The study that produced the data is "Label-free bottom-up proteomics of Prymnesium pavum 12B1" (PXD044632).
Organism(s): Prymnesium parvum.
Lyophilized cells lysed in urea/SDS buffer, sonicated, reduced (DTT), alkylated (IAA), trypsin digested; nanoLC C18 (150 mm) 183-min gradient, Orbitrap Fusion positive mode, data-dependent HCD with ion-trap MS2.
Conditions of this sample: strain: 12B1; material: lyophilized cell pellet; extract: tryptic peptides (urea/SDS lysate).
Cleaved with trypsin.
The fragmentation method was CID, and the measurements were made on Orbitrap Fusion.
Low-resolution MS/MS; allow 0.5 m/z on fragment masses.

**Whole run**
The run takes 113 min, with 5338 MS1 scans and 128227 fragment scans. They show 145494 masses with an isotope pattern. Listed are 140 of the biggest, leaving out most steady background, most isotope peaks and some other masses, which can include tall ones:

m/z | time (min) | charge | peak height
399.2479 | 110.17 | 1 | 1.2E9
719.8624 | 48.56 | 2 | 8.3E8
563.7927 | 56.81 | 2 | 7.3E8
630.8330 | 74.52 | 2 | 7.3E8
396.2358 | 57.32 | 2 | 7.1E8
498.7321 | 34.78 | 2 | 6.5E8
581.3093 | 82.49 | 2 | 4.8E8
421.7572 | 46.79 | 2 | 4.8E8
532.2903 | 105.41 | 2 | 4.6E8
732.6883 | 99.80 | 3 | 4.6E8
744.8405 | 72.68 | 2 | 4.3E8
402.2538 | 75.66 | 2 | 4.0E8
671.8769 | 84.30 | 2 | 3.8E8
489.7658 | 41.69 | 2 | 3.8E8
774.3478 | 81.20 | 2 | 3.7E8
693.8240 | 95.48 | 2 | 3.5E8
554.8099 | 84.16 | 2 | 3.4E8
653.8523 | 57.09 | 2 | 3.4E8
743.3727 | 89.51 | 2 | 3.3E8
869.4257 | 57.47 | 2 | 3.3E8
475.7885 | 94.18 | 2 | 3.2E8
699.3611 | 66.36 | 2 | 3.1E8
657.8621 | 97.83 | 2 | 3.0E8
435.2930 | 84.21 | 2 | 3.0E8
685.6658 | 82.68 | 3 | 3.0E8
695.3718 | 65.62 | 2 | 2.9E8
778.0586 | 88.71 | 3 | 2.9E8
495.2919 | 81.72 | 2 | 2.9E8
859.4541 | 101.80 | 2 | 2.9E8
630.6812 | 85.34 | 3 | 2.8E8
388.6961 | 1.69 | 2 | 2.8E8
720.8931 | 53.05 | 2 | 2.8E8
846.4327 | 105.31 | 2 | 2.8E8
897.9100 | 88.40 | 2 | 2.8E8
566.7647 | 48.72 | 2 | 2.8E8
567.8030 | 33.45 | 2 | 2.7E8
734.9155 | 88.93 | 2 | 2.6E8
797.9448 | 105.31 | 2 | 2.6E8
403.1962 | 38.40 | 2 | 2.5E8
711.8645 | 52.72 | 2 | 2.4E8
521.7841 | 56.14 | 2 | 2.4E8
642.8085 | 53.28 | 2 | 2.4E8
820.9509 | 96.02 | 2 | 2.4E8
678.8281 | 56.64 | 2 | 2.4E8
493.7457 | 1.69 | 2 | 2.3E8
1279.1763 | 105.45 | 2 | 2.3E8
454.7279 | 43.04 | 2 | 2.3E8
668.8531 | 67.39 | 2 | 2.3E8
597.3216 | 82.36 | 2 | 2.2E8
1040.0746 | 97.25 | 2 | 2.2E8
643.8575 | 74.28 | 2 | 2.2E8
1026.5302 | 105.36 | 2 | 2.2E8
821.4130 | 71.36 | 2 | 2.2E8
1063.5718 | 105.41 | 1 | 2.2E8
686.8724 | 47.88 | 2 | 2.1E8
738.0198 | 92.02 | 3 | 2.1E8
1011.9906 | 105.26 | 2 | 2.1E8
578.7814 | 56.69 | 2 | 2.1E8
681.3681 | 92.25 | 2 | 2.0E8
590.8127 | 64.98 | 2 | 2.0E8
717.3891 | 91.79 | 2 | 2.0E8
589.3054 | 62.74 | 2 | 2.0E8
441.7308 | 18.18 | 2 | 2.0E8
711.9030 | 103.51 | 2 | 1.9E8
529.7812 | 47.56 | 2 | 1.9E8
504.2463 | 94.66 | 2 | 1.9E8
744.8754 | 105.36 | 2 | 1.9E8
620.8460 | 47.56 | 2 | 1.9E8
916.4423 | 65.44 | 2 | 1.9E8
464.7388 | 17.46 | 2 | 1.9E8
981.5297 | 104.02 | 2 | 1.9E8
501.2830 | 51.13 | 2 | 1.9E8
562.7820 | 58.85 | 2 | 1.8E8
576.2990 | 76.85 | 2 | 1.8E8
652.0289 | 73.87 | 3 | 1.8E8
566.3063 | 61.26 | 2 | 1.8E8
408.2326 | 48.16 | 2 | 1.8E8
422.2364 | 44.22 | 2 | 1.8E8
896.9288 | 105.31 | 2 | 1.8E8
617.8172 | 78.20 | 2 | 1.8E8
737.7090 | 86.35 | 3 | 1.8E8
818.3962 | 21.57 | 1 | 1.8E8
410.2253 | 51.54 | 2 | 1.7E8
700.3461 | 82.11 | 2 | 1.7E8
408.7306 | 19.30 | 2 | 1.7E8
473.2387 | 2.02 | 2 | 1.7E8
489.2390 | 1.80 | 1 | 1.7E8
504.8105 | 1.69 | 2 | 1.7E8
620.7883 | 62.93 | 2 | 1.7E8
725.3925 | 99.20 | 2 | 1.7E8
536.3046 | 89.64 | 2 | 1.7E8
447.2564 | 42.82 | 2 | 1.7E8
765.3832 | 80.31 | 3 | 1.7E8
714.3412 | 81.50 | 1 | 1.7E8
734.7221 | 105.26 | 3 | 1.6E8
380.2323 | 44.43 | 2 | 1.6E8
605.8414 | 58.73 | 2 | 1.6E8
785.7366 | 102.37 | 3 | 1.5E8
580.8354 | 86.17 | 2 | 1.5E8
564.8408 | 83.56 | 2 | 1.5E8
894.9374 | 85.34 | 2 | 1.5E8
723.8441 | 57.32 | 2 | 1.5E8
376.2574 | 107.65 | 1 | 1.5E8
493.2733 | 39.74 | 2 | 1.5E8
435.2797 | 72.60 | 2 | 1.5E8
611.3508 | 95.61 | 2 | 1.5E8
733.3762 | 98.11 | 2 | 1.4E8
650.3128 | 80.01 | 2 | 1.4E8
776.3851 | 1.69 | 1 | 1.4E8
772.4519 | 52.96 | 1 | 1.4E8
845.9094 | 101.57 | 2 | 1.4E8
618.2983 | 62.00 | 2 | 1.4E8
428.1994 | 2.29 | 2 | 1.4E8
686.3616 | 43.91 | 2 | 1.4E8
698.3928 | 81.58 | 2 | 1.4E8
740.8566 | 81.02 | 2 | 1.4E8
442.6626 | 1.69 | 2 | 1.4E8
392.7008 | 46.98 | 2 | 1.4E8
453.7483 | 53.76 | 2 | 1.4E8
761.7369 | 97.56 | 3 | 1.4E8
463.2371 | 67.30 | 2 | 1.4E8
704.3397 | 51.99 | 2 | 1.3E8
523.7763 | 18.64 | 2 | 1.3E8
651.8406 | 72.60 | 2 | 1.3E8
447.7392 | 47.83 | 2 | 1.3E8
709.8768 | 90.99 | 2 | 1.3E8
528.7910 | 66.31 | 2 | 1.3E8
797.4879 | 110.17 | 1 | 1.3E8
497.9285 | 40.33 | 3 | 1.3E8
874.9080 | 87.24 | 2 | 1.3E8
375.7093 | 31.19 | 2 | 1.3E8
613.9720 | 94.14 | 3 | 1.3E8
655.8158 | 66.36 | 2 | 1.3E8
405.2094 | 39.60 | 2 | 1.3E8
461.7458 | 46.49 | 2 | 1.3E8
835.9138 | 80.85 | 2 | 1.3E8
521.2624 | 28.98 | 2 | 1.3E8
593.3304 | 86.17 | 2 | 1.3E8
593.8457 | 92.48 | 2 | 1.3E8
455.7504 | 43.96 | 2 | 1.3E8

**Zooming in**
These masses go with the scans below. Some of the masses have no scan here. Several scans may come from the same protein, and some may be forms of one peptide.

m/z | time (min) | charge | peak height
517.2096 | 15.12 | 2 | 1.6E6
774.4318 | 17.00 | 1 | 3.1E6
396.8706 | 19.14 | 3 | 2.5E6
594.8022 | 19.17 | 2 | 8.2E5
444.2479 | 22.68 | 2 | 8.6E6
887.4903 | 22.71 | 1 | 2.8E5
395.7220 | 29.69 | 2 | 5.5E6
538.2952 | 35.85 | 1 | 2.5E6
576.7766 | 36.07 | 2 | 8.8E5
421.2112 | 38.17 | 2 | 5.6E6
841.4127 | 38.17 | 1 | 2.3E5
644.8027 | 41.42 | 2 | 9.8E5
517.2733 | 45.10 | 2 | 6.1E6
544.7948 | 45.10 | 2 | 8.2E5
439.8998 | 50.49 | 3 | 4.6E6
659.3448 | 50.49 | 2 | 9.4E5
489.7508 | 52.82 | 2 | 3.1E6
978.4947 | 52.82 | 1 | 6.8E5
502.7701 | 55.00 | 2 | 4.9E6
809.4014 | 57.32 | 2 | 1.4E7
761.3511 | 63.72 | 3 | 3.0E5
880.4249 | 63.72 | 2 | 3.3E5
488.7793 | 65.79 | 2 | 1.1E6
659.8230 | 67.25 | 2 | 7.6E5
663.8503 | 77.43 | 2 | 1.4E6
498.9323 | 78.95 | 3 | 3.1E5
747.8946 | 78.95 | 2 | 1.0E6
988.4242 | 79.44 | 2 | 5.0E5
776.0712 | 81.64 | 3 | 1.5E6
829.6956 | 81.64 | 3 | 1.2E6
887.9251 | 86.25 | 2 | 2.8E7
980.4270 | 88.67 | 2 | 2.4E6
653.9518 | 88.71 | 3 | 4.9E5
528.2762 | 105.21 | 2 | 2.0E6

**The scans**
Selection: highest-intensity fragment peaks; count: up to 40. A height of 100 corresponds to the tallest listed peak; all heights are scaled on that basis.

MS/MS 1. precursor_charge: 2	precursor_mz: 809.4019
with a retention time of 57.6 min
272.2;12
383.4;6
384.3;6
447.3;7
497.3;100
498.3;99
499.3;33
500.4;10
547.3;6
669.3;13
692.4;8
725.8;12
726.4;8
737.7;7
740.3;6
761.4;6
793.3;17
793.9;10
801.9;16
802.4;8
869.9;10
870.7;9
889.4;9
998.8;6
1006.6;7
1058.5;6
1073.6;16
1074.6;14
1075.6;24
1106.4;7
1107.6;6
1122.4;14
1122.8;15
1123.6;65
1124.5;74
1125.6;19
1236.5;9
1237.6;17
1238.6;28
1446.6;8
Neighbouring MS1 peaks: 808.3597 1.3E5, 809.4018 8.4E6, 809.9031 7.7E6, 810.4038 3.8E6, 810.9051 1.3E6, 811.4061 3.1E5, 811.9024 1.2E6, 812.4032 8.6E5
Assignment: none found

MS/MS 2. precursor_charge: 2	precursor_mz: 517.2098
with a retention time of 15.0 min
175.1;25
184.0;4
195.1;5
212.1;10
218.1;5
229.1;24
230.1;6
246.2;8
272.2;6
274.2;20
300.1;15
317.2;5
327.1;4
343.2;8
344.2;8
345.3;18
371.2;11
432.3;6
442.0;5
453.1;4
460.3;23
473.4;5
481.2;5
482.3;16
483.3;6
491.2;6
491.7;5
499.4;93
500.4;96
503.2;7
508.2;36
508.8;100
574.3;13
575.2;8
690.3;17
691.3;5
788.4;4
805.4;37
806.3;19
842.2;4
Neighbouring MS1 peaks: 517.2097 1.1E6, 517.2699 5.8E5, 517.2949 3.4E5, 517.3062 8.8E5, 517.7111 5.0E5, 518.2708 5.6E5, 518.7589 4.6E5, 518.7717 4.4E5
Assignment: NDDDAQAER
Reliability: 0.98
From: 6-phosphogluconolactonase (AB1Y20_021701, A0AB34JKZ1)
Ions assigned:
175.1;25 y1
184.0;4 unknown
195.1;5 unknown
212.1;10 b2-18
218.1;5 unknown
229.1;24 unknown
230.1;6 b2
246.2;8 unknown
272.2;6 unknown
274.2;20 unknown
300.1;15 unknown
317.2;5 a3
327.1;4 b3-18
343.2;8 unknown
344.2;8 unknown
345.3;18 y6^2 or b3
371.2;11 unknown
432.3;6 unknown
442.0;5 unknown
453.1;4 unknown
460.3;23 y8^2 or b4
473.4;5 unknown
481.2;5 unknown
482.3;16 unknown
483.3;6 unknown
491.2;6 unknown
491.7;5 unknown
499.4;93 unknown
500.4;96 unknown
503.2;7 unknown
508.2;36 parent-18^2
508.8;100 unknown
574.3;13 y5
575.2;8 unknown
690.3;17 unknown
691.3;5 unknown
788.4;4 unknown
805.4;37 unknown
806.3;19 unknown
842.2;4 b8-17

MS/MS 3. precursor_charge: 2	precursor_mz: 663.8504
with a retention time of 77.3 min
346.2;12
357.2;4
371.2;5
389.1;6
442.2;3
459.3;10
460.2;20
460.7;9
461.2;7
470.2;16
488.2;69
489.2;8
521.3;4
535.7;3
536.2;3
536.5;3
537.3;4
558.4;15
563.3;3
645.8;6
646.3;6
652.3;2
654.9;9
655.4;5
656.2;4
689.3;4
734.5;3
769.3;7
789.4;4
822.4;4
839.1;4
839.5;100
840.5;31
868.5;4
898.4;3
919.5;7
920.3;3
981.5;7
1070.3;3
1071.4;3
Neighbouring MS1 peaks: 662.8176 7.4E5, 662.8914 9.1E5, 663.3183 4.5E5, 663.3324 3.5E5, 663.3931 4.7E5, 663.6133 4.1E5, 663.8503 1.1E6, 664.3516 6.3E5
Assignment: SDADVPAIVIGGGR
Reliability: 0.99
From: Uncharacterized protein (AB1Y20_018856, A0AB34JQX4)
Ions assigned:
346.2;12 y4
357.2;4 unknown
371.2;5 b4-18
389.1;6 b4
442.2;3 y5-17
459.3;10 y5
460.2;20 a5
460.7;9 unknown
461.2;7 unknown
470.2;16 b5-18
488.2;69 b5
489.2;8 b5 isotope
521.3;4 unknown
535.7;3 unknown
536.2;3 unknown
536.5;3 unknown
537.3;4 unknown
558.4;15 y6
563.3;3 unknown
645.8;6 unknown
646.3;6 unknown
652.3;2 unknown
654.9;9 parent-18^2
655.4;5 unknown
656.2;4 unknown
689.3;4 unknown
734.5;3 unknown
769.3;7 b8
789.4;4 unknown
822.4;4 y9-17
839.1;4 unknown
839.5;100 y9
840.5;31 y9 isotope
868.5;4 b9
898.4;3 unknown
919.5;7 unknown
920.3;3 unknown
981.5;7 b10
1070.3;3 unknown
1071.4;3 unknown

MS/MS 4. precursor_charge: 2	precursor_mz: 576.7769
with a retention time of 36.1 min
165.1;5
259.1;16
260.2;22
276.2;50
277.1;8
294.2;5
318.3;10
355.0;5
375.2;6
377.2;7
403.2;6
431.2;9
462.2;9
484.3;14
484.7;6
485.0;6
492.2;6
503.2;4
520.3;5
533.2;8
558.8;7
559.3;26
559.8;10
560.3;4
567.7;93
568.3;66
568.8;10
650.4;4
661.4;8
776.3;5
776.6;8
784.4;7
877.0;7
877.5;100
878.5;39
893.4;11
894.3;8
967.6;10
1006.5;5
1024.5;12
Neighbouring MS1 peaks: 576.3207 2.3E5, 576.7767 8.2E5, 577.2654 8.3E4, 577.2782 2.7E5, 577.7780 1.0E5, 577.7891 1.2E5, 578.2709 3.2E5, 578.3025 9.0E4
Assignment: FQTDQASDIK
Reliability: 0.99
From: Signal recognition particle 9 kDa protein (AB1Y20_014166, A0AB34IED8)
Ions assigned:
165.1;5 unknown
259.1;16 b2-17
260.2;22 y2
276.2;50 b2
277.1;8 unknown
294.2;5 unknown
318.3;10 unknown
355.0;5 unknown
375.2;6 y3
377.2;7 b3
403.2;6 unknown
431.2;9 unknown
462.2;9 y4
484.3;14 unknown
484.7;6 unknown
485.0;6 unknown
492.2;6 b4
503.2;4 y9^2
520.3;5 unknown
533.2;8 y5
558.8;7 unknown
559.3;26 unknown
559.8;10 unknown
560.3;4 unknown
567.7;93 parent-18^2
568.3;66 unknown
568.8;10 unknown
650.4;4 unknown
661.4;8 y6
776.3;5 y7
776.6;8 unknown
784.4;7 unknown
877.0;7 unknown
877.5;100 y8
878.5;39 y8 isotope
893.4;11 b8
894.3;8 b8 isotope
967.6;10 unknown
1006.5;5 b9
1024.5;12 unknown

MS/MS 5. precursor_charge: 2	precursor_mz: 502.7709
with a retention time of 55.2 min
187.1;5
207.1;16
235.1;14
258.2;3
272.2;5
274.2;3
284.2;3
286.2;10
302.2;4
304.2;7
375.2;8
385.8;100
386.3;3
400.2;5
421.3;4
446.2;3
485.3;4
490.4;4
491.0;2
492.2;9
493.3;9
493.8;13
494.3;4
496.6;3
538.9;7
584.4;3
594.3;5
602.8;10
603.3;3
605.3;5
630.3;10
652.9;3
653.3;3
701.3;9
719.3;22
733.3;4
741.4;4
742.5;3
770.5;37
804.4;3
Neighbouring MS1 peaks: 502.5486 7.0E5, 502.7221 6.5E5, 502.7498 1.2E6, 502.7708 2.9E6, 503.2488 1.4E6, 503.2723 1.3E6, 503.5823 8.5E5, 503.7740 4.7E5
Assignment: not identified

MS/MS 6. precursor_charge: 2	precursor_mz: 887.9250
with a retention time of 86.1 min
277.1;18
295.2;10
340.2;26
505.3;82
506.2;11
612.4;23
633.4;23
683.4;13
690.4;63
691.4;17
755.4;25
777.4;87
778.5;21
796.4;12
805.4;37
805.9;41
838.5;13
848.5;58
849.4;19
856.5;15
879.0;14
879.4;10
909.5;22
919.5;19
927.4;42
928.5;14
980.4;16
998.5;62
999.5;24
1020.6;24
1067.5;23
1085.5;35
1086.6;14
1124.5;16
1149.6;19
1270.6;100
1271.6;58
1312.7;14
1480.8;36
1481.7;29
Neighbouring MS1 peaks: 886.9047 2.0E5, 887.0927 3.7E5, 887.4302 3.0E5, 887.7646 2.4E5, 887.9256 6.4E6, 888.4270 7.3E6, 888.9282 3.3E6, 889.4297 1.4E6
Assignment: VAEYYETAASGKPIEF
Reliability: 0.99
From: superoxide dismutase (AB1Y20_003092, A0AB34JCU8)
Ions assigned:
277.1;18 y2-18
295.2;10 y2
340.2;26 unknown
505.3;82 y4
506.2;11 y4 isotope
612.4;23 unknown
633.4;23 y5
683.4;13 unknown
690.4;63 y6
691.4;17 y6 isotope
755.4;25 b6
777.4;87 y7
778.5;21 y7 isotope
796.4;12 unknown
805.4;37 b15^2
805.9;41 unknown
838.5;13 b7-18 or y15^2
848.5;58 y8
849.4;19 y8 isotope
856.5;15 b7
879.0;14 parent-18^2
879.4;10 unknown
909.5;22 b8-18
919.5;19 y9
927.4;42 b8
928.5;14 b8 isotope
980.4;16 b9-18
998.5;62 b9
999.5;24 b9 isotope
1020.6;24 y10
1067.5;23 b10-18
1085.5;35 b10
1086.6;14 b10 isotope
1124.5;16 b11-18
1149.6;19 y11
1270.6;100 b12
1271.6;58 b12 isotope
1312.7;14 y12
1480.8;36 b14
1481.7;29 b14 isotope

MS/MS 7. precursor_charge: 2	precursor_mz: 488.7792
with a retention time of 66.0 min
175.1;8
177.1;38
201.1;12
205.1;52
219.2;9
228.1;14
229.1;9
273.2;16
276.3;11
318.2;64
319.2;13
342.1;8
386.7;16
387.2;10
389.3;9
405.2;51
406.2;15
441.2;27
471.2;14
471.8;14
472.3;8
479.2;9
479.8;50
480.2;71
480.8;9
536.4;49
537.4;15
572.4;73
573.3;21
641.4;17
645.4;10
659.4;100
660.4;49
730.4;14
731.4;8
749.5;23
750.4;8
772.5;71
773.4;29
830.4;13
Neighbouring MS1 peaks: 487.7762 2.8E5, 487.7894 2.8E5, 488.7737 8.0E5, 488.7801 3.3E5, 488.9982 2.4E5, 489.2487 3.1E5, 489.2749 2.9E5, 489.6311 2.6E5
Assignment: LNNVFLTR
Reliability: 0.99
From: Signal recognition particle 9 kDa protein (AB1Y20_014166, A0AB34IED8)
Ions assigned:
175.1;8 y1
177.1;38 unknown
201.1;12 unknown
205.1;52 unknown
219.2;9 unknown
228.1;14 b2
229.1;9 unknown
273.2;16 unknown
276.3;11 y2
318.2;64 y5^2
319.2;13 unknown
342.1;8 b3
386.7;16 unknown
387.2;10 unknown
389.3;9 y3
405.2;51 unknown
406.2;15 unknown
441.2;27 b4
471.2;14 unknown
471.8;14 unknown
472.3;8 unknown
479.2;9 unknown
479.8;50 unknown
480.2;71 parent-18^2
480.8;9 unknown
536.4;49 y4
537.4;15 y4 isotope
572.4;73 unknown
573.3;21 unknown
641.4;17 unknown
645.4;10 unknown
659.4;100 unknown
660.4;49 unknown
730.4;14 unknown
731.4;8 unknown
749.5;23 y6
750.4;8 y6 isotope
772.5;71 unknown
773.4;29 unknown
830.4;13 unknown

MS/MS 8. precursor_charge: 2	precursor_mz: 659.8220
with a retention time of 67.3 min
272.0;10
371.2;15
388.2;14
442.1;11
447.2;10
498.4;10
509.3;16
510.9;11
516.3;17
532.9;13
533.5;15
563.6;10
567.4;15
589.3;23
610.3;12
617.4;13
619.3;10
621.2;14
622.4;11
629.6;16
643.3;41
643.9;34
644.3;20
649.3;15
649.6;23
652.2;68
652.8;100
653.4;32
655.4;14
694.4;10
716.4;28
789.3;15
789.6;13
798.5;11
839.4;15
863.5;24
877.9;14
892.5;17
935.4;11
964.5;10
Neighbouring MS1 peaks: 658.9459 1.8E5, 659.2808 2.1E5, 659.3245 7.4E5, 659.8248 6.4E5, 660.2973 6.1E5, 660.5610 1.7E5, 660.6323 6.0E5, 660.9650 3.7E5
Assignment: not identified

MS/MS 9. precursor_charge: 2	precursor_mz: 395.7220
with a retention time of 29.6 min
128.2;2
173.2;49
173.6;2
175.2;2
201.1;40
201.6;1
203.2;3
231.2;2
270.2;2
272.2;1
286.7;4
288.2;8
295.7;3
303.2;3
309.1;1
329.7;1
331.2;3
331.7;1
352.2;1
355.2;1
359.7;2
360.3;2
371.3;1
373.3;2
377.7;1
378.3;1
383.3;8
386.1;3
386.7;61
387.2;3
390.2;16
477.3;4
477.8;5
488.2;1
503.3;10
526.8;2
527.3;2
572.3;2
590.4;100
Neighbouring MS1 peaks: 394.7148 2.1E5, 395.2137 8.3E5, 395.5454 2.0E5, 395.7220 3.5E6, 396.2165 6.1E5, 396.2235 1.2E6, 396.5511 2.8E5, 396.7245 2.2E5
Assignment: SLSLSQR
Reliability: 0.98
From: HIG1 domain-containing protein (AB1Y20_001043, A0AB34KCE9)
Ions assigned:
128.2;2 unknown
173.2;49 a2
173.6;2 unknown
175.2;2 unknown
201.1;40 b2
201.6;1 unknown
203.2;3 unknown
231.2;2 unknown
270.2;2 unknown
272.2;1 unknown
286.7;4 y5-18^2
288.2;8 b3
295.7;3 y5^2
303.2;3 y2
309.1;1 unknown
329.7;1 unknown
331.2;3 unknown
331.7;1 unknown
352.2;1 unknown
355.2;1 unknown
359.7;2 unknown
360.3;2 unknown
371.3;1 unknown
373.3;2 unknown
377.7;1 unknown
378.3;1 unknown
383.3;8 b4-18
386.1;3 unknown
386.7;61 parent-18^2
387.2;3 unknown
390.2;16 y3
477.3;4 unknown
477.8;5 unknown
488.2;1 unknown
503.3;10 y4
526.8;2 unknown
527.3;2 unknown
572.3;2 unknown
590.4;100 y5

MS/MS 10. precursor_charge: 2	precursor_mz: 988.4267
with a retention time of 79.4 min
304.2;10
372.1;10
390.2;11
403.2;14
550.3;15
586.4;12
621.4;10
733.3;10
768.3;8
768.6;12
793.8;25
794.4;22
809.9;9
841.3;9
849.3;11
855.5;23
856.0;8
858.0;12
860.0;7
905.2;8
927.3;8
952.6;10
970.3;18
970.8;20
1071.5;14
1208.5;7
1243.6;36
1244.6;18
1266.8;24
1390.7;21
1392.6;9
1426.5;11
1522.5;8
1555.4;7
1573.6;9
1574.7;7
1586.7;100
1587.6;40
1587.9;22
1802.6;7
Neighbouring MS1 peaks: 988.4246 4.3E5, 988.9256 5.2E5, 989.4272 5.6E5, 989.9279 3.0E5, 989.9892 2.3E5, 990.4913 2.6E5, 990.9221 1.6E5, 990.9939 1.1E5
Assignment: C[+57.0215]TQPVM[+15.9949]GDSESFAFVER
Reliability: 0.99
From: Amine oxidase (AB1Y20_009129, A0AB34JZH2)
Ions assigned:
304.2;10 y2
372.1;10 b3-18
390.2;11 b3
403.2;14 y3
550.3;15 y4
586.4;12 b5
621.4;10 y5
733.3;10 b6
768.3;8 y6
768.6;12 unknown
793.8;25 y14^2
794.4;22 unknown
809.9;9 unknown
841.3;9 unknown
849.3;11 unknown
855.5;23 y7
856.0;8 unknown
858.0;12 y15^2
860.0;7 unknown
905.2;8 b8
927.3;8 unknown
952.6;10 unknown
970.3;18 unknown
970.8;20 unknown
1071.5;14 y9
1208.5;7 b11
1243.6;36 y11
1244.6;18 y11 isotope
1266.8;24 unknown
1390.7;21 y12
1392.6;9 unknown
1426.5;11 b13
1522.5;8 unknown
1555.4;7 unknown
1573.6;9 b14
1574.7;7 b14 isotope
1586.7;100 y14
1587.6;40 y14 isotope
1587.9;22 unknown
1802.6;7 unknown

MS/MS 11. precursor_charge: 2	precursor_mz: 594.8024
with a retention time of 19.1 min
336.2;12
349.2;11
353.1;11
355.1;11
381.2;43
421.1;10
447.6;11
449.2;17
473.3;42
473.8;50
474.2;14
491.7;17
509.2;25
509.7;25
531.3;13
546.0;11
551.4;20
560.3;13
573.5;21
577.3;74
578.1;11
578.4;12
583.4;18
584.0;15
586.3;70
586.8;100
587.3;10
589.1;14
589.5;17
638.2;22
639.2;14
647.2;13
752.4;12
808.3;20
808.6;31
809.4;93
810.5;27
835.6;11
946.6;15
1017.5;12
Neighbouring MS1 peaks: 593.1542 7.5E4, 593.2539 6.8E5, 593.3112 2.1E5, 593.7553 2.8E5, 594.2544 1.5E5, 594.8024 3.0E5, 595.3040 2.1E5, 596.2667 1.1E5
Assignment: TAAHGITASTMK
Reliability: 0.90
From: Uncharacterized protein (AB1Y20_001252, A0AB34K793)
Ions assigned:
336.2;12 unknown
349.2;11 unknown
353.1;11 a4
355.1;11 unknown
381.2;43 b4
421.1;10 unknown
447.6;11 unknown
449.2;17 y4-17
473.3;42 y9^2
473.8;50 unknown
474.2;14 unknown
491.7;17 unknown
509.2;25 unknown
509.7;25 unknown
531.3;13 unknown
546.0;11 unknown
551.4;20 b6
560.3;13 unknown
573.5;21 unknown
577.3;74 unknown
578.1;11 unknown
578.4;12 unknown
583.4;18 unknown
584.0;15 unknown
586.3;70 parent-18^2
586.8;100 parent-17^2
587.3;10 unknown
589.1;14 unknown
589.5;17 unknown
638.2;22 y6
639.2;14 unknown
647.2;13 unknown
752.4;12 unknown
808.3;20 unknown
808.6;31 y8
809.4;93 unknown
810.5;27 unknown
835.6;11 unknown
946.6;15 unknown
1017.5;12 unknown

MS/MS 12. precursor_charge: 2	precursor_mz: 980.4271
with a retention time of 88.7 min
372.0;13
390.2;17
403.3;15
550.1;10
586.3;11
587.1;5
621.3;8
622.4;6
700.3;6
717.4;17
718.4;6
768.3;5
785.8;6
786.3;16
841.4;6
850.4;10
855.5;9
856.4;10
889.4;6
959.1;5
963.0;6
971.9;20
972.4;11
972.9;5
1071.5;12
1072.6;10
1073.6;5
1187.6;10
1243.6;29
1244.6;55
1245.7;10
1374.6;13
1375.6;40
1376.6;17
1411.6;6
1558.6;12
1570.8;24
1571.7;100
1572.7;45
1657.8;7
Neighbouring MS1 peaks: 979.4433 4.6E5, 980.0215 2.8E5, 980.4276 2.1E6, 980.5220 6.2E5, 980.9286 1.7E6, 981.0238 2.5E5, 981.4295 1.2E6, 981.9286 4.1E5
Against scan 10, this peptide measures about 16.00 Da lighter. Recurring here: scan 10's b5, y3, y4, y5, y6, y7, y9 and y11. Moved by the same mass, divided by the ion's charge: that scan's b6 to 717.4, b8 to 889.4, y12 to 1374.6, y14 to 1570.8, y15^2 to 850.4.
Assignment: C[+57.0215]TQPVMGDSESFAFVER
Reliability: 0.99
From: Amine oxidase (AB1Y20_009129, A0AB34JZH2)
Ions assigned:
372.0;13 b3-18
390.2;17 b3
403.3;15 y3
550.1;10 y4
586.3;11 b5
587.1;5 b5 isotope
621.3;8 y5
622.4;6 unknown
700.3;6 b6-17
717.4;17 b6
718.4;6 b6 isotope
768.3;5 y6
785.8;6 unknown
786.3;16 y14^2
841.4;6 unknown
850.4;10 y15^2
855.5;9 y7
856.4;10 unknown
889.4;6 b8
959.1;5 unknown
963.0;6 unknown
971.9;20 unknown
972.4;11 unknown
972.9;5 unknown
1071.5;12 y9
1072.6;10 y9 isotope
1073.6;5 unknown
1187.6;10 unknown
1243.6;29 y11
1244.6;55 unknown
1245.7;10 unknown
1374.6;13 y12
1375.6;40 unknown
1376.6;17 unknown
1411.6;6 unknown
1558.6;12 unknown
1570.8;24 y14
1571.7;100 unknown
1572.7;45 unknown
1657.8;7 unknown

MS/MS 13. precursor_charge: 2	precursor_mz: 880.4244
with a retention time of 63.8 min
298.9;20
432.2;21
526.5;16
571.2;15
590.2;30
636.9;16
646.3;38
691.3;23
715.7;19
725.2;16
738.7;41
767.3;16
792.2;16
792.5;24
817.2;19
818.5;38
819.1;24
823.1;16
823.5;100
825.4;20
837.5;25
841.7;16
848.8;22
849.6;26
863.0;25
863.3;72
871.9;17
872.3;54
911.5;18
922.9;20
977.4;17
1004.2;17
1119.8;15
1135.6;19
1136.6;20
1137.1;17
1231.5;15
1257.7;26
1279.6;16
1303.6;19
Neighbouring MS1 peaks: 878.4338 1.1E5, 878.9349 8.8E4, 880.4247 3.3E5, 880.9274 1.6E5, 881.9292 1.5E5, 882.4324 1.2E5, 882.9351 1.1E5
Assignment: no confident match

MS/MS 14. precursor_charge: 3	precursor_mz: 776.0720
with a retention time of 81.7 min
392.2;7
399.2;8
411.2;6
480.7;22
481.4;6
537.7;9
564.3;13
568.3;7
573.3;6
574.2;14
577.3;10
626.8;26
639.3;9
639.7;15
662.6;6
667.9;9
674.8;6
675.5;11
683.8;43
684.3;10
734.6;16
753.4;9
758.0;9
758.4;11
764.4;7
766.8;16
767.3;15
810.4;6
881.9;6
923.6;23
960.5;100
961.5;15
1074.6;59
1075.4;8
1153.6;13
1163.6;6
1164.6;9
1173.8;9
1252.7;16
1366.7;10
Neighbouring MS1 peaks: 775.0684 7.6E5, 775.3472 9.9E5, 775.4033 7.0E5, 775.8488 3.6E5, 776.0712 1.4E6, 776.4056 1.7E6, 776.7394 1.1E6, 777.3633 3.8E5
Assignment: LGEKPIDGITEVNPEGLTASTGK
Reliability: 0.90
From: Uncharacterized protein (AB1Y20_018856, A0AB34JQX4)
Ions assigned:
392.2;7 y4
399.2;8 unknown
411.2;6 b4-17
480.7;22 y10^2
481.4;6 unknown
537.7;9 y11^2
564.3;13 y6
568.3;7 b11-18^2
573.3;6 unknown
574.2;14 unknown
577.3;10 b11^2
626.8;26 b12^2
639.3;9 unknown
639.7;15 unknown
662.6;6 unknown
667.9;9 unknown
674.8;6 b13-18^2
675.5;11 unknown
683.8;43 b13^2
684.3;10 unknown
734.6;16 y8
753.4;9 b7
758.0;9 unknown
758.4;11 unknown
764.4;7 unknown
766.8;16 unknown
767.3;15 unknown
810.4;6 b8
881.9;6 b17^2
923.6;23 b9
960.5;100 y10
961.5;15 y10 isotope
1074.6;59 y11
1075.4;8 unknown
1153.6;13 b11
1163.6;6 unknown
1164.6;9 unknown
1173.8;9 y12
1252.7;16 b12
1366.7;10 b13

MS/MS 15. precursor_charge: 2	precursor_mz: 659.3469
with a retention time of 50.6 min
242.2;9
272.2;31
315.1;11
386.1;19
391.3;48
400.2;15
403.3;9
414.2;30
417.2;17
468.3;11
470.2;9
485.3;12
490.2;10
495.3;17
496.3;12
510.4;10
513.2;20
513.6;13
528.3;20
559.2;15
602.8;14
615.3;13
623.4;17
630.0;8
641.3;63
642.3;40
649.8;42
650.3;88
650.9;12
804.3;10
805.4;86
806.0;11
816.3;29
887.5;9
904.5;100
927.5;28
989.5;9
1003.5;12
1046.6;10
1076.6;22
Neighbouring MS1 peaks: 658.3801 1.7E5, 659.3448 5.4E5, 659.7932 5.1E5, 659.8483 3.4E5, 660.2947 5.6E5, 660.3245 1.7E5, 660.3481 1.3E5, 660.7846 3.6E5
Assignment: LSNVVYNHPFK
Reliability: 0.99
From: HIG1 domain-containing protein (AB1Y20_001043, A0AB34KCE9)
Ions assigned:
242.2;9 unknown
272.2;31 unknown
315.1;11 b3
386.1;19 unknown
391.3;48 y3
400.2;15 unknown
403.3;9 y6^2
414.2;30 b4
417.2;17 unknown
468.3;11 unknown
470.2;9 unknown
485.3;12 a5
490.2;10 unknown
495.3;17 b5-18
496.3;12 unknown
510.4;10 y4-18
513.2;20 unknown
513.6;13 unknown
528.3;20 y4
559.2;15 y9^2
602.8;14 y10^2
615.3;13 unknown
623.4;17 unknown
630.0;8 unknown
641.3;63 unknown
642.3;40 y5
649.8;42 unknown
650.3;88 parent-18^2
650.9;12 unknown
804.3;10 unknown
805.4;86 y6
806.0;11 unknown
816.3;29 unknown
887.5;9 unknown
904.5;100 y7
927.5;28 b8
989.5;9 unknown
1003.5;12 y8
1046.6;10 unknown
1076.6;22 unknown

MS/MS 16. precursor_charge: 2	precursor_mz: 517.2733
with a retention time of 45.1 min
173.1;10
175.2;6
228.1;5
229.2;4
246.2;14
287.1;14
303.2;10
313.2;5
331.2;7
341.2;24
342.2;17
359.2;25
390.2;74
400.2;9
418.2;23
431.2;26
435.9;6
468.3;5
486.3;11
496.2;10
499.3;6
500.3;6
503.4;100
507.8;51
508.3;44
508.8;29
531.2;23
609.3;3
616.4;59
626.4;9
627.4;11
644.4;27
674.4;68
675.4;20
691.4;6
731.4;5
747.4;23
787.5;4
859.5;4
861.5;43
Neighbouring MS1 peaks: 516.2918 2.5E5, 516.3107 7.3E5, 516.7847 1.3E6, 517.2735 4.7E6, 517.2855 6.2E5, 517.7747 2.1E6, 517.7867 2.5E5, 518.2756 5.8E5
Assignment: TANMILSQR
Reliability: 0.99
From: HIG1 domain-containing protein (AB1Y20_001043, A0AB34KCE9)
Ions assigned:
173.1;10 b2
175.2;6 y1
228.1;5 unknown
229.2;4 unknown
246.2;14 unknown
287.1;14 b3
303.2;10 y2
313.2;5 unknown
331.2;7 unknown
341.2;24 unknown
342.2;17 unknown
359.2;25 unknown
390.2;74 y3
400.2;9 b4-18
418.2;23 b4
431.2;26 y7^2
435.9;6 unknown
468.3;5 unknown
486.3;11 y4-17
496.2;10 unknown
499.3;6 unknown
500.3;6 unknown
503.4;100 y4
507.8;51 parent-18^2
508.3;44 unknown
508.8;29 unknown
531.2;23 b5
609.3;3 unknown
616.4;59 y5
626.4;9 b6-18
627.4;11 b6-17
644.4;27 b6
674.4;68 unknown
675.4;20 unknown
691.4;6 unknown
731.4;5 b7
747.4;23 y6
787.5;4 unknown
859.5;4 b8
861.5;43 y7

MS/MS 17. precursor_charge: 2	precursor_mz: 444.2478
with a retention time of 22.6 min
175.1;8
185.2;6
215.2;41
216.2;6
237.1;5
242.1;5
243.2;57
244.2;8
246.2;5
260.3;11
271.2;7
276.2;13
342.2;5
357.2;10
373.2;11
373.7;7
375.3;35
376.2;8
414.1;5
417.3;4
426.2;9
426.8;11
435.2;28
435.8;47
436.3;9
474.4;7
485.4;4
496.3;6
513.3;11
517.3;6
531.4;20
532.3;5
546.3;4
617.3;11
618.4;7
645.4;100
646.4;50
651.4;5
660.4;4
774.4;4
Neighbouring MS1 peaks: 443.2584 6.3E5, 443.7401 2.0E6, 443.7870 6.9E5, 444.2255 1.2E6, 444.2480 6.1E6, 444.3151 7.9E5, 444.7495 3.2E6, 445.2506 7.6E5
Assignment: LENGVVTR
Reliability: 0.99
From: HIG1 domain-containing protein (AB1Y20_001043, A0AB34KCE9)
Ions assigned:
175.1;8 y1
185.2;6 unknown
215.2;41 a2
216.2;6 unknown
237.1;5 unknown
242.1;5 unknown
243.2;57 b2
244.2;8 unknown
246.2;5 unknown
260.3;11 unknown
271.2;7 unknown
276.2;13 y2
342.2;5 unknown
357.2;10 b3
373.2;11 unknown
373.7;7 unknown
375.3;35 y3
376.2;8 y3 isotope
414.1;5 b4
417.3;4 unknown
426.2;9 unknown
426.8;11 unknown
435.2;28 parent-18^2
435.8;47 unknown
436.3;9 unknown
474.4;7 y4
485.4;4 a5
496.3;6 b5-17
513.3;11 b5
517.3;6 unknown
531.4;20 y5
532.3;5 y5 isotope
546.3;4 unknown
617.3;11 unknown
618.4;7 unknown
645.4;100 y6
646.4;50 y6 isotope
651.4;5 unknown
660.4;4 unknown
774.4;4 y7

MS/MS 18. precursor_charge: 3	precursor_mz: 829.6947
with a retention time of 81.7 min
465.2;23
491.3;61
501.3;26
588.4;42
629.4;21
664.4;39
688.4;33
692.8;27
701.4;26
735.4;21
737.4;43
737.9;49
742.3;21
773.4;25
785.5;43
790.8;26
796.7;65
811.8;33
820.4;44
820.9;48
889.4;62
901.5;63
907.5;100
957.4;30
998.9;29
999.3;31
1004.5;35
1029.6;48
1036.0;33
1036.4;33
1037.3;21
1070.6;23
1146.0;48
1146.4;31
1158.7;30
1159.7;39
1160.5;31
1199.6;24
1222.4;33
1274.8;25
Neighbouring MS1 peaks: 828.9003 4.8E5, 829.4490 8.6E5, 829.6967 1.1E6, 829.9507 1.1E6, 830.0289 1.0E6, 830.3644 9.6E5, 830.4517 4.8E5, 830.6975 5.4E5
Assignment: VPGYFTDKVEEGEEGDEDWGTK
Reliability: 0.90
From: K Homology domain-containing protein (AB1Y20_011037, A0AB34IKM5)
Ions assigned:
465.2;23 unknown
491.3;61 y4
501.3;26 unknown
588.4;42 unknown
629.4;21 unknown
664.4;39 unknown
688.4;33 unknown
692.8;27 unknown
701.4;26 unknown
735.4;21 y6
737.4;43 unknown
737.9;49 unknown
742.3;21 unknown
773.4;25 unknown
785.5;43 unknown
790.8;26 b14^2 or y14^2
796.7;65 y21^3
811.8;33 unknown
820.4;44 unknown
820.9;48 unknown
889.4;62 unknown
901.5;63 unknown
907.5;100 y8
957.4;30 unknown
998.9;29 unknown
999.3;31 b18^2
1004.5;35 unknown
1029.6;48 unknown
1036.0;33 y18^2
1036.4;33 y9
1037.3;21 y9 isotope
1070.6;23 unknown
1146.0;48 y20^2
1146.4;31 unknown
1158.7;30 unknown
1159.7;39 unknown
1160.5;31 unknown
1199.6;24 unknown
1222.4;33 y11
1274.8;25 unknown

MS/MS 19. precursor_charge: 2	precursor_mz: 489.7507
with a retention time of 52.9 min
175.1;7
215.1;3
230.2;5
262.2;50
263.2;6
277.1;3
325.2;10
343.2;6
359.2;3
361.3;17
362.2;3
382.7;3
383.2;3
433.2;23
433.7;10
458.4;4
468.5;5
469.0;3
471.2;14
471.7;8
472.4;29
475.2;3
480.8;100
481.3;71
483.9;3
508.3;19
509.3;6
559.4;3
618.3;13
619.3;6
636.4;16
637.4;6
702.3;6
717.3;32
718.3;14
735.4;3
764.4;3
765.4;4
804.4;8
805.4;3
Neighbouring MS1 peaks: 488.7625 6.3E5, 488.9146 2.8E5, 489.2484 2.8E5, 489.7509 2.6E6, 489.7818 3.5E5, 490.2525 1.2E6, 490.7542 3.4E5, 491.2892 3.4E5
Assignment: [+42.0106]-ATQQFVSR
Reliability: 0.99
From: Uncharacterized protein (AB1Y20_001252, A0AB34K793)
Ions assigned:
175.1;7 y1
215.1;3 b2
230.2;5 unknown
262.2;50 y2
263.2;6 unknown
277.1;3 unknown
325.2;10 b3-18
343.2;6 b3
359.2;3 unknown
361.3;17 y3
362.2;3 y3 isotope
382.7;3 y6^2
383.2;3 unknown
433.2;23 y7^2
433.7;10 unknown
458.4;4 unknown
468.5;5 unknown
469.0;3 unknown
471.2;14 b4
471.7;8 unknown
472.4;29 unknown
475.2;3 unknown
480.8;100 parent-18^2
481.3;71 unknown
483.9;3 unknown
508.3;19 y4
509.3;6 y4 isotope
559.4;3 unknown
618.3;13 b5
619.3;6 unknown
636.4;16 y5
637.4;6 y5 isotope
702.3;6 unknown
717.3;32 b6
718.3;14 b6 isotope
735.4;3 unknown
764.4;3 y6
765.4;4 unknown
804.4;8 b7
805.4;3 b7 isotope

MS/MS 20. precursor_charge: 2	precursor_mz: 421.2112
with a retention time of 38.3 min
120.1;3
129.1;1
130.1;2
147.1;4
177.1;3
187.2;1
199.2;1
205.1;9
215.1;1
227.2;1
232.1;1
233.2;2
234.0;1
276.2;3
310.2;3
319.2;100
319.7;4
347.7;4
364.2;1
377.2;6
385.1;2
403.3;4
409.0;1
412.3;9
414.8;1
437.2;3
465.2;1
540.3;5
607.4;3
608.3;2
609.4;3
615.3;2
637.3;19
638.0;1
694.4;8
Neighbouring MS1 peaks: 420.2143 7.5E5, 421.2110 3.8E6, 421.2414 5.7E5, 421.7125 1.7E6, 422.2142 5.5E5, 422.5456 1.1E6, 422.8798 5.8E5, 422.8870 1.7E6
Assignment: FGPYTTR
Reliability: 0.99
From: Amine oxidase (AB1Y20_009129, A0AB34JZH2)
Ions assigned:
120.1;3 unknown
129.1;1 unknown
130.1;2 unknown
147.1;4 unknown
177.1;3 a2
187.2;1 unknown
199.2;1 unknown
205.1;9 b2
215.1;1 unknown
227.2;1 unknown
232.1;1 unknown
233.2;2 unknown
234.0;1 unknown
276.2;3 y2
310.2;3 y5-18^2
319.2;100 y5^2
319.7;4 unknown
347.7;4 y6^2
364.2;1 unknown
377.2;6 y3
385.1;2 unknown
403.3;4 unknown
409.0;1 unknown
412.3;9 parent-18^2
414.8;1 unknown
437.2;3 a4
465.2;1 b4
540.3;5 y4
607.4;3 unknown
608.3;2 unknown
609.4;3 unknown
615.3;2 unknown
637.3;19 y5
638.0;1 unknown
694.4;8 y6

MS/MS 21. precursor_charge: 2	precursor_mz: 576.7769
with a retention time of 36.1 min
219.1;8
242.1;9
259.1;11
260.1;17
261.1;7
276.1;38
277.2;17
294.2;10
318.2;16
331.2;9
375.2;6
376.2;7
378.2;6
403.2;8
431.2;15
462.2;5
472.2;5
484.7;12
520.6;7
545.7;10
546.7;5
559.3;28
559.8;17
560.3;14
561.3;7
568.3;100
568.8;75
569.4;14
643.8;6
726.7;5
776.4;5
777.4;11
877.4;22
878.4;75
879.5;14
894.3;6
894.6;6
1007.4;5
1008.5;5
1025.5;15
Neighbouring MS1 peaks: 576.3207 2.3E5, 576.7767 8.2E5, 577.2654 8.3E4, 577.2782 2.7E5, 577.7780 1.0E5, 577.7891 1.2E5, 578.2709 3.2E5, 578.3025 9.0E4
The same precursor as scan 4 and at about the same time. The peaks in common include scan 4's b2, y2, y3, y4, y7 and y8.
Assignment: FQTDQASDIK
Reliability: 0.99
From: Signal recognition particle 9 kDa protein (AB1Y20_014166, A0AB34IED8)
Ions assigned:
219.1;8 unknown
242.1;9 y2-18
259.1;11 b2-17
260.1;17 y2
261.1;7 unknown
276.1;38 b2
277.2;17 unknown
294.2;10 unknown
318.2;16 unknown
331.2;9 y6^2
375.2;6 y3
376.2;7 unknown
378.2;6 unknown
403.2;8 unknown
431.2;15 unknown
462.2;5 y4
472.2;5 unknown
484.7;12 unknown
520.6;7 unknown
545.7;10 unknown
546.7;5 unknown
559.3;28 unknown
559.8;17 unknown
560.3;14 unknown
561.3;7 unknown
568.3;100 unknown
568.8;75 unknown
569.4;14 unknown
643.8;6 unknown
726.7;5 unknown
776.4;5 y7
777.4;11 unknown
877.4;22 y8
878.4;75 unknown
879.5;14 unknown
894.3;6 unknown
894.6;6 unknown
1007.4;5 unknown
1008.5;5 unknown
1025.5;15 unknown

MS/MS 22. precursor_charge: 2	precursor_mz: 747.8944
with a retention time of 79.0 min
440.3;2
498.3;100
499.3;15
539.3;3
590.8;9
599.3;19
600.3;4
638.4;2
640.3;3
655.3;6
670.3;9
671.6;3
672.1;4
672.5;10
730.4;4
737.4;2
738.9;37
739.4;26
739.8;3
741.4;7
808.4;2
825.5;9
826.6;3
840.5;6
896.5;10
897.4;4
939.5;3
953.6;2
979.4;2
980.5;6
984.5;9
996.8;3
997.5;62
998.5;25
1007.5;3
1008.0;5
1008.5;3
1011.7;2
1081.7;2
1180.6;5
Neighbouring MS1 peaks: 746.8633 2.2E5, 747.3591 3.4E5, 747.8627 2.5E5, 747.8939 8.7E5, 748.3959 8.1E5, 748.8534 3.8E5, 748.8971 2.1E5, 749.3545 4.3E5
Assignment: NDALAAVVAATPPER
Reliability: 0.99
From: Uncharacterized protein (AB1Y20_018856, A0AB34JQX4)
Ions assigned:
440.3;2 unknown
498.3;100 y4
499.3;15 y4 isotope
539.3;3 b6-17
590.8;9 unknown
599.3;19 y5
600.3;4 y5 isotope
638.4;2 b7-17
640.3;3 unknown
655.3;6 b7
670.3;9 y6
671.6;3 unknown
672.1;4 unknown
672.5;10 unknown
730.4;4 unknown
737.4;2 b8-17
738.9;37 parent-18^2
739.4;26 unknown
739.8;3 unknown
741.4;7 y7
808.4;2 b9-17
825.5;9 b9
826.6;3 b9 isotope
840.5;6 y8
896.5;10 b10
897.4;4 b10 isotope
939.5;3 y9
953.6;2 unknown
979.4;2 b11-18
980.5;6 b11-17
984.5;9 unknown
996.8;3 unknown
997.5;62 b11
998.5;25 b11 isotope
1007.5;3 unknown
1008.0;5 unknown
1008.5;3 unknown
1011.7;2 unknown
1081.7;2 y11
1180.6;5 unknown

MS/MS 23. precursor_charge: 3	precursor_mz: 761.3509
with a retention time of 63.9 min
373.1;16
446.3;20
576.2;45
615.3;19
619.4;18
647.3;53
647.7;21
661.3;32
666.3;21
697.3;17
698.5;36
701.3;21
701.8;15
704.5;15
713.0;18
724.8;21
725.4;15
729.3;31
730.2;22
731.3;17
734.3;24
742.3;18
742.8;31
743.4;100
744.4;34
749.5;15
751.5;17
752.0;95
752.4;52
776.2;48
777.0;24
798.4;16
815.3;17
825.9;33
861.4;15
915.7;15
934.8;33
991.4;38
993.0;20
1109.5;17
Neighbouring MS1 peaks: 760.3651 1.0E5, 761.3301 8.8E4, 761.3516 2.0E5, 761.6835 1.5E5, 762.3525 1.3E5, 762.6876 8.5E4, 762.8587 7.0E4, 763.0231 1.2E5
Assignment: NGEIM[+15.9949]AVPHPSAEASWAQNEK
Reliability: 0.90
From: Uncharacterized protein (AB1Y20_001252, A0AB34K793)
Ions assigned:
373.1;16 y3-17
446.3;20 unknown
576.2;45 unknown
615.3;19 b6-17
619.4;18 unknown
647.3;53 unknown
647.7;21 unknown
661.3;32 unknown
666.3;21 b13-18^2
697.3;17 unknown
698.5;36 unknown
701.3;21 unknown
701.8;15 unknown
704.5;15 y19^3
713.0;18 unknown
724.8;21 unknown
725.4;15 unknown
729.3;31 unknown
730.2;22 unknown
731.3;17 unknown
734.3;24 unknown
742.3;18 unknown
742.8;31 unknown
743.4;100 unknown
744.4;34 unknown
749.5;15 unknown
751.5;17 unknown
752.0;95 unknown
752.4;52 unknown
776.2;48 y14^2
777.0;24 unknown
798.4;16 unknown
815.3;17 unknown
825.9;33 y15^2
861.4;15 y16^2
915.7;15 unknown
934.8;33 y17^2
991.4;38 y18^2
993.0;20 unknown
1109.5;17 unknown

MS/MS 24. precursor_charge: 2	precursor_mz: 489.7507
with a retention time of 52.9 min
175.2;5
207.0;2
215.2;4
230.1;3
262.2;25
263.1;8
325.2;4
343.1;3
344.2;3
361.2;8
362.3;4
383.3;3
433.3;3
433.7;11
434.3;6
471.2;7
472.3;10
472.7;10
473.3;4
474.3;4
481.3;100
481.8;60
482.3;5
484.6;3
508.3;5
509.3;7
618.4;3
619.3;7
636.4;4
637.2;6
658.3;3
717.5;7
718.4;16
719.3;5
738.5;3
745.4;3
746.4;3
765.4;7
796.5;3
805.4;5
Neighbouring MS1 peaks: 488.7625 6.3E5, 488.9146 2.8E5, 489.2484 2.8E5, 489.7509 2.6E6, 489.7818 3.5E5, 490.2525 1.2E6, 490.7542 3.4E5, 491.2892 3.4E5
Same precursor as scan 19 and at about the same time. Recurring here: that scan's b4, b6, y1, y2, y3, y4, y5 and y7^2.
Assignment: [+42.0106]-ATQQFVSR
Reliability: 0.99
From: Uncharacterized protein (AB1Y20_001252, A0AB34K793)
Ions assigned:
175.2;5 y1
207.0;2 unknown
215.2;4 b2
230.1;3 unknown
262.2;25 y2
263.1;8 unknown
325.2;4 b3-18
343.1;3 b3
344.2;3 unknown
361.2;8 y3
362.3;4 unknown
383.3;3 unknown
433.3;3 unknown
433.7;11 y7^2
434.3;6 unknown
471.2;7 b4
472.3;10 unknown
472.7;10 unknown
473.3;4 unknown
474.3;4 unknown
481.3;100 unknown
481.8;60 unknown
482.3;5 unknown
484.6;3 unknown
508.3;5 y4
509.3;7 unknown
618.4;3 unknown
619.3;7 y5-17
636.4;4 y5
637.2;6 unknown
658.3;3 unknown
717.5;7 b6
718.4;16 unknown
719.3;5 unknown
738.5;3 unknown
745.4;3 unknown
746.4;3 y6-18
765.4;7 unknown
796.5;3 unknown
805.4;5 unknown

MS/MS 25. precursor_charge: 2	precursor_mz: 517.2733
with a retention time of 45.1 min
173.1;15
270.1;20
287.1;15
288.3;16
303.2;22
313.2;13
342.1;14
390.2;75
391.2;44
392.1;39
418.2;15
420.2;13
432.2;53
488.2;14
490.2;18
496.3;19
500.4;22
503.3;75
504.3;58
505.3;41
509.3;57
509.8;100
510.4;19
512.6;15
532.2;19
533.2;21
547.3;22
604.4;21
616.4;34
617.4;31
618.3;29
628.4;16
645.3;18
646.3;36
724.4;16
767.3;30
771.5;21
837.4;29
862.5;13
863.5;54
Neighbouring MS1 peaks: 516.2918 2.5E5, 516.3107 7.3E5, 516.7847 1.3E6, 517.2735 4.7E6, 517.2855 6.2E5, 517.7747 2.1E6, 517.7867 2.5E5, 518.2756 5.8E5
The same precursor as scan 16 and at about the same time. Recurring here: that scan's b2, b3, b4, y2, y3, y4 and y5.
Assignment: TANMILSQR
Reliability: 0.99
From: HIG1 domain-containing protein (AB1Y20_001043, A0AB34KCE9)
Ions assigned:
173.1;15 b2
270.1;20 b3-17
287.1;15 b3
288.3;16 unknown
303.2;22 y2
313.2;13 unknown
342.1;14 unknown
390.2;75 y3
391.2;44 unknown
392.1;39 unknown
418.2;15 b4
420.2;13 unknown
432.2;53 unknown
488.2;14 unknown
490.2;18 unknown
496.3;19 unknown
500.4;22 unknown
503.3;75 y4
504.3;58 unknown
505.3;41 unknown
509.3;57 unknown
509.8;100 unknown
510.4;19 unknown
512.6;15 unknown
532.2;19 unknown
533.2;21 unknown
547.3;22 unknown
604.4;21 unknown
616.4;34 y5
617.4;31 unknown
618.3;29 unknown
628.4;16 unknown
645.3;18 unknown
646.3;36 unknown
724.4;16 unknown
767.3;30 unknown
771.5;21 unknown
837.4;29 unknown
862.5;13 unknown
863.5;54 unknown

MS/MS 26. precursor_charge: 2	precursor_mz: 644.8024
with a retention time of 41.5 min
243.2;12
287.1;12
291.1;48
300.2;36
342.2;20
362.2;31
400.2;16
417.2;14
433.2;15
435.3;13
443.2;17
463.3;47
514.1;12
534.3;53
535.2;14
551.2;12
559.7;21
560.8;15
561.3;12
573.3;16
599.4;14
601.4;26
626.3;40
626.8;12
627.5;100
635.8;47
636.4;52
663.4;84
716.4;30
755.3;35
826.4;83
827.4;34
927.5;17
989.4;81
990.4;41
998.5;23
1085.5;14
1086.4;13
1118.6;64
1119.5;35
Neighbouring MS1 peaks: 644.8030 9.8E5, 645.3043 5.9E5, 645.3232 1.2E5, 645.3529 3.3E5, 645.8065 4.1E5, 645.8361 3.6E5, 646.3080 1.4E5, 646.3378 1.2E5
Against scan 6, the neutral mass is about 486.25 Da lighter. Shared peaks include scan 6's b6, b8, b9 and b10. Moved by the same mass: scan 6's y7 to 291.1 (y3 here), y8 to 362.2 (y4 here), y9 to 433.2 (y5 here), y10 to 534.3 (y6 here), y11 to 663.4 (y7 here).
Assignment: VAEYYETAASGK
Reliability: 0.99
From: superoxide dismutase (AB1Y20_003092, A0AB34JCU8)
Ions assigned:
243.2;12 unknown
287.1;12 unknown
291.1;48 y3
300.2;36 b3
342.2;20 unknown
362.2;31 y4
400.2;16 unknown
417.2;14 unknown
433.2;15 y5
435.3;13 a4
443.2;17 unknown
463.3;47 b4
514.1;12 unknown
534.3;53 y6
535.2;14 y6 isotope
551.2;12 unknown
559.7;21 y10^2
560.8;15 unknown
561.3;12 unknown
573.3;16 unknown
599.4;14 unknown
601.4;26 unknown
626.3;40 b5
626.8;12 unknown
627.5;100 unknown
635.8;47 parent-18^2
636.4;52 unknown
663.4;84 y7
716.4;30 unknown
755.3;35 b6
826.4;83 y8
827.4;34 y8 isotope
927.5;17 b8
989.4;81 y9
990.4;41 y9 isotope
998.5;23 b9
1085.5;14 b10
1086.4;13 unknown
1118.6;64 y10
1119.5;35 y10 isotope

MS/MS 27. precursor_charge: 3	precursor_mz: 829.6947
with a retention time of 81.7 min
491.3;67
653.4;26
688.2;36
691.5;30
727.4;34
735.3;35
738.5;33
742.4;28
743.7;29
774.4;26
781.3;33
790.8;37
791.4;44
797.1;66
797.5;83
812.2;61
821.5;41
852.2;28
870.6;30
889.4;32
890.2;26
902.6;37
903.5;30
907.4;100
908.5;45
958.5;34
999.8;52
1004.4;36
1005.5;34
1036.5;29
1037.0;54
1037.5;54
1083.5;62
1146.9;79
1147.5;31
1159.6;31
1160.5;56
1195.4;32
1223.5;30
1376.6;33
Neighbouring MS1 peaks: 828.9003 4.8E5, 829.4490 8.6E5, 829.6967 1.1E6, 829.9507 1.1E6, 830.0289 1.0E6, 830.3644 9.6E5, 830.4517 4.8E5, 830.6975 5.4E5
The same precursor as scan 18 and at about the same time. Shared peaks include scan 18's y4, y6, y8 and y9.
Assignment: VPGYFTDKVEEGEEGDEDWGTK
Reliability: 0.60
From: K Homology domain-containing protein (AB1Y20_011037, A0AB34IKM5), if the peptide is right
Ions assigned:
491.3;67 y4
653.4;26 unknown
688.2;36 unknown
691.5;30 unknown
727.4;34 unknown
735.3;35 y6
738.5;33 unknown
742.4;28 unknown
743.7;29 unknown
774.4;26 unknown
781.3;33 unknown
790.8;37 b14^2 or y14^2
791.4;44 unknown
797.1;66 unknown
797.5;83 unknown
812.2;61 unknown
821.5;41 unknown
852.2;28 unknown
870.6;30 unknown
889.4;32 unknown
890.2;26 unknown
902.6;37 unknown
903.5;30 unknown
907.4;100 y8
908.5;45 unknown
958.5;34 unknown
999.8;52 unknown
1004.4;36 unknown
1005.5;34 unknown
1036.5;29 y9
1037.0;54 unknown
1037.5;54 unknown
1083.5;62 unknown
1146.9;79 unknown
1147.5;31 unknown
1159.6;31 unknown
1160.5;56 unknown
1195.4;32 unknown
1223.5;30 unknown
1376.6;33 unknown

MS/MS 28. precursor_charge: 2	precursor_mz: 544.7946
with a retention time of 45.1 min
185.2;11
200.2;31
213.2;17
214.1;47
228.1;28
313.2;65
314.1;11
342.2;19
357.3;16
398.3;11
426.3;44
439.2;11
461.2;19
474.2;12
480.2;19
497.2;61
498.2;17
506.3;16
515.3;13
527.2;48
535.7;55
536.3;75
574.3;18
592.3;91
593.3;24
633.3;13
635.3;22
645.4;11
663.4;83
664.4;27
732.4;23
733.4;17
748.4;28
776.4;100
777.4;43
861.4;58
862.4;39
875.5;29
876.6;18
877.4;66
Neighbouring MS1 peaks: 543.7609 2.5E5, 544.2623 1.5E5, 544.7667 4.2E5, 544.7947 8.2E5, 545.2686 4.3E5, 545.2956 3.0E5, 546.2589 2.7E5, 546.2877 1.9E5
Assignment: unknown

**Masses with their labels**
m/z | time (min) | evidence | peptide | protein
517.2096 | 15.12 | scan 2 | NDDDAQAER | 6-phosphogluconolactonase (A0AB34JKZ1)
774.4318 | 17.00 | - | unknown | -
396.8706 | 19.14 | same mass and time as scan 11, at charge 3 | TAAHGITASTMK | Uncharacterized protein (A0AB34K793)
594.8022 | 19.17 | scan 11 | TAAHGITASTMK | Uncharacterized protein (A0AB34K793)
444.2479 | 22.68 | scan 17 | LENGVVTR | HIG1 domain-containing protein (A0AB34KCE9)
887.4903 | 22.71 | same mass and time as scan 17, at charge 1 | LENGVVTR | HIG1 domain-containing protein (A0AB34KCE9)
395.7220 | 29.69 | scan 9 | SLSLSQR | HIG1 domain-containing protein (A0AB34KCE9)
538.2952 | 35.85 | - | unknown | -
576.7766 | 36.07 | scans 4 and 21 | FQTDQASDIK | Signal recognition particle 9 kDa protein (A0AB34IED8)
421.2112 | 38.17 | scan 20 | FGPYTTR | Amine oxidase (A0AB34JZH2)
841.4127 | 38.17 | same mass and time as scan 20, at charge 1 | FGPYTTR | Amine oxidase (A0AB34JZH2)
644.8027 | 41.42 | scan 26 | VAEYYETAASGK | superoxide dismutase (A0AB34JCU8)
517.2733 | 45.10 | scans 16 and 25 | TANMILSQR | HIG1 domain-containing protein (A0AB34KCE9)
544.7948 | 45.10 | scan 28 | unknown | -
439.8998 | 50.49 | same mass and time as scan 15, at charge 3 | LSNVVYNHPFK | HIG1 domain-containing protein (A0AB34KCE9)
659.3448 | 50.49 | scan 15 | LSNVVYNHPFK | HIG1 domain-containing protein (A0AB34KCE9)
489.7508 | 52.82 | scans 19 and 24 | [+42.0106]-ATQQFVSR | Uncharacterized protein (A0AB34K793)
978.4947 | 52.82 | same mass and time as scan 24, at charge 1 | [+42.0106]-ATQQFVSR | Uncharacterized protein (A0AB34K793)
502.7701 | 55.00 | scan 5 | unknown | -
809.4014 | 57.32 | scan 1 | unknown | -
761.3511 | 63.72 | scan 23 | NGEIM[+15.9949]AVPHPSAEASWAQNEK | Uncharacterized protein (A0AB34K793)
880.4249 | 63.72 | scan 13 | unknown | -
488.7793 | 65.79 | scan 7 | LNNVFLTR | Signal recognition particle 9 kDa protein (A0AB34IED8)
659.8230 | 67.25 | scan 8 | unknown | -
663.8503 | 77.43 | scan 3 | SDADVPAIVIGGGR | Uncharacterized protein (A0AB34JQX4)
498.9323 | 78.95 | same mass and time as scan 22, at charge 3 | NDALAAVVAATPPER | Uncharacterized protein (A0AB34JQX4)
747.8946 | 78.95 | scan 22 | NDALAAVVAATPPER | Uncharacterized protein (A0AB34JQX4)
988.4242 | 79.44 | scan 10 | C[+57.0215]TQPVM[+15.9949]GDSESFAFVER | Amine oxidase (A0AB34JZH2)
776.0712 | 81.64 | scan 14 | LGEKPIDGITEVNPEGLTASTGK | Uncharacterized protein (A0AB34JQX4)
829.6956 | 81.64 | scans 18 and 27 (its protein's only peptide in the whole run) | VPGYFTDKVEEGEEGDEDWGTK | K Homology domain-containing protein (A0AB34IKM5) (rests on one peptide)
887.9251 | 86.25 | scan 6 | VAEYYETAASGKPIEF | superoxide dismutase (A0AB34JCU8)
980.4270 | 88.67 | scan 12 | C[+57.0215]TQPVMGDSESFAFVER | Amine oxidase (A0AB34JZH2)
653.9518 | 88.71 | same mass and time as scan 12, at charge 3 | C[+57.0215]TQPVMGDSESFAFVER | Amine oxidase (A0AB34JZH2)
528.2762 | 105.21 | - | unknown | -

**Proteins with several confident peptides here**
- Scans 3, 14 and 22: 3 peptides of Uncharacterized protein (AB1Y20_018856, A0AB34JQX4). These scans cover residues 36-49, 84-98 and 134-156 of its 301 residues.
- Scans 4, 7 and 21: 2 peptides of Signal recognition particle 9 kDa protein (AB1Y20_014166, A0AB34IED8). These scans cover residues 74-83 and 88-95 of its 136 residues.
- Scans 6 and 26: 2 peptides of superoxide dismutase (AB1Y20_003092, A0AB34JCU8). These scans cover residues 264-279 of its 279 residues.
- Scans 9, 15, 16, 17 and 25: 4 peptides of HIG1 domain-containing protein (AB1Y20_001043, A0AB34KCE9). These scans cover residues 47-64, 87-95 and 130-137 of its 230 residues.
- Scans 10, 12 and 20: 2 peptides of Amine oxidase (AB1Y20_009129, A0AB34JZH2). These scans cover residues 114-137 of its 556 residues.
- Scans 11, 19, 23 and 24: 3 peptides of Uncharacterized protein (AB1Y20_001252, A0AB34K793). These scans cover residues 2-9 and 20-52 of its 152 residues.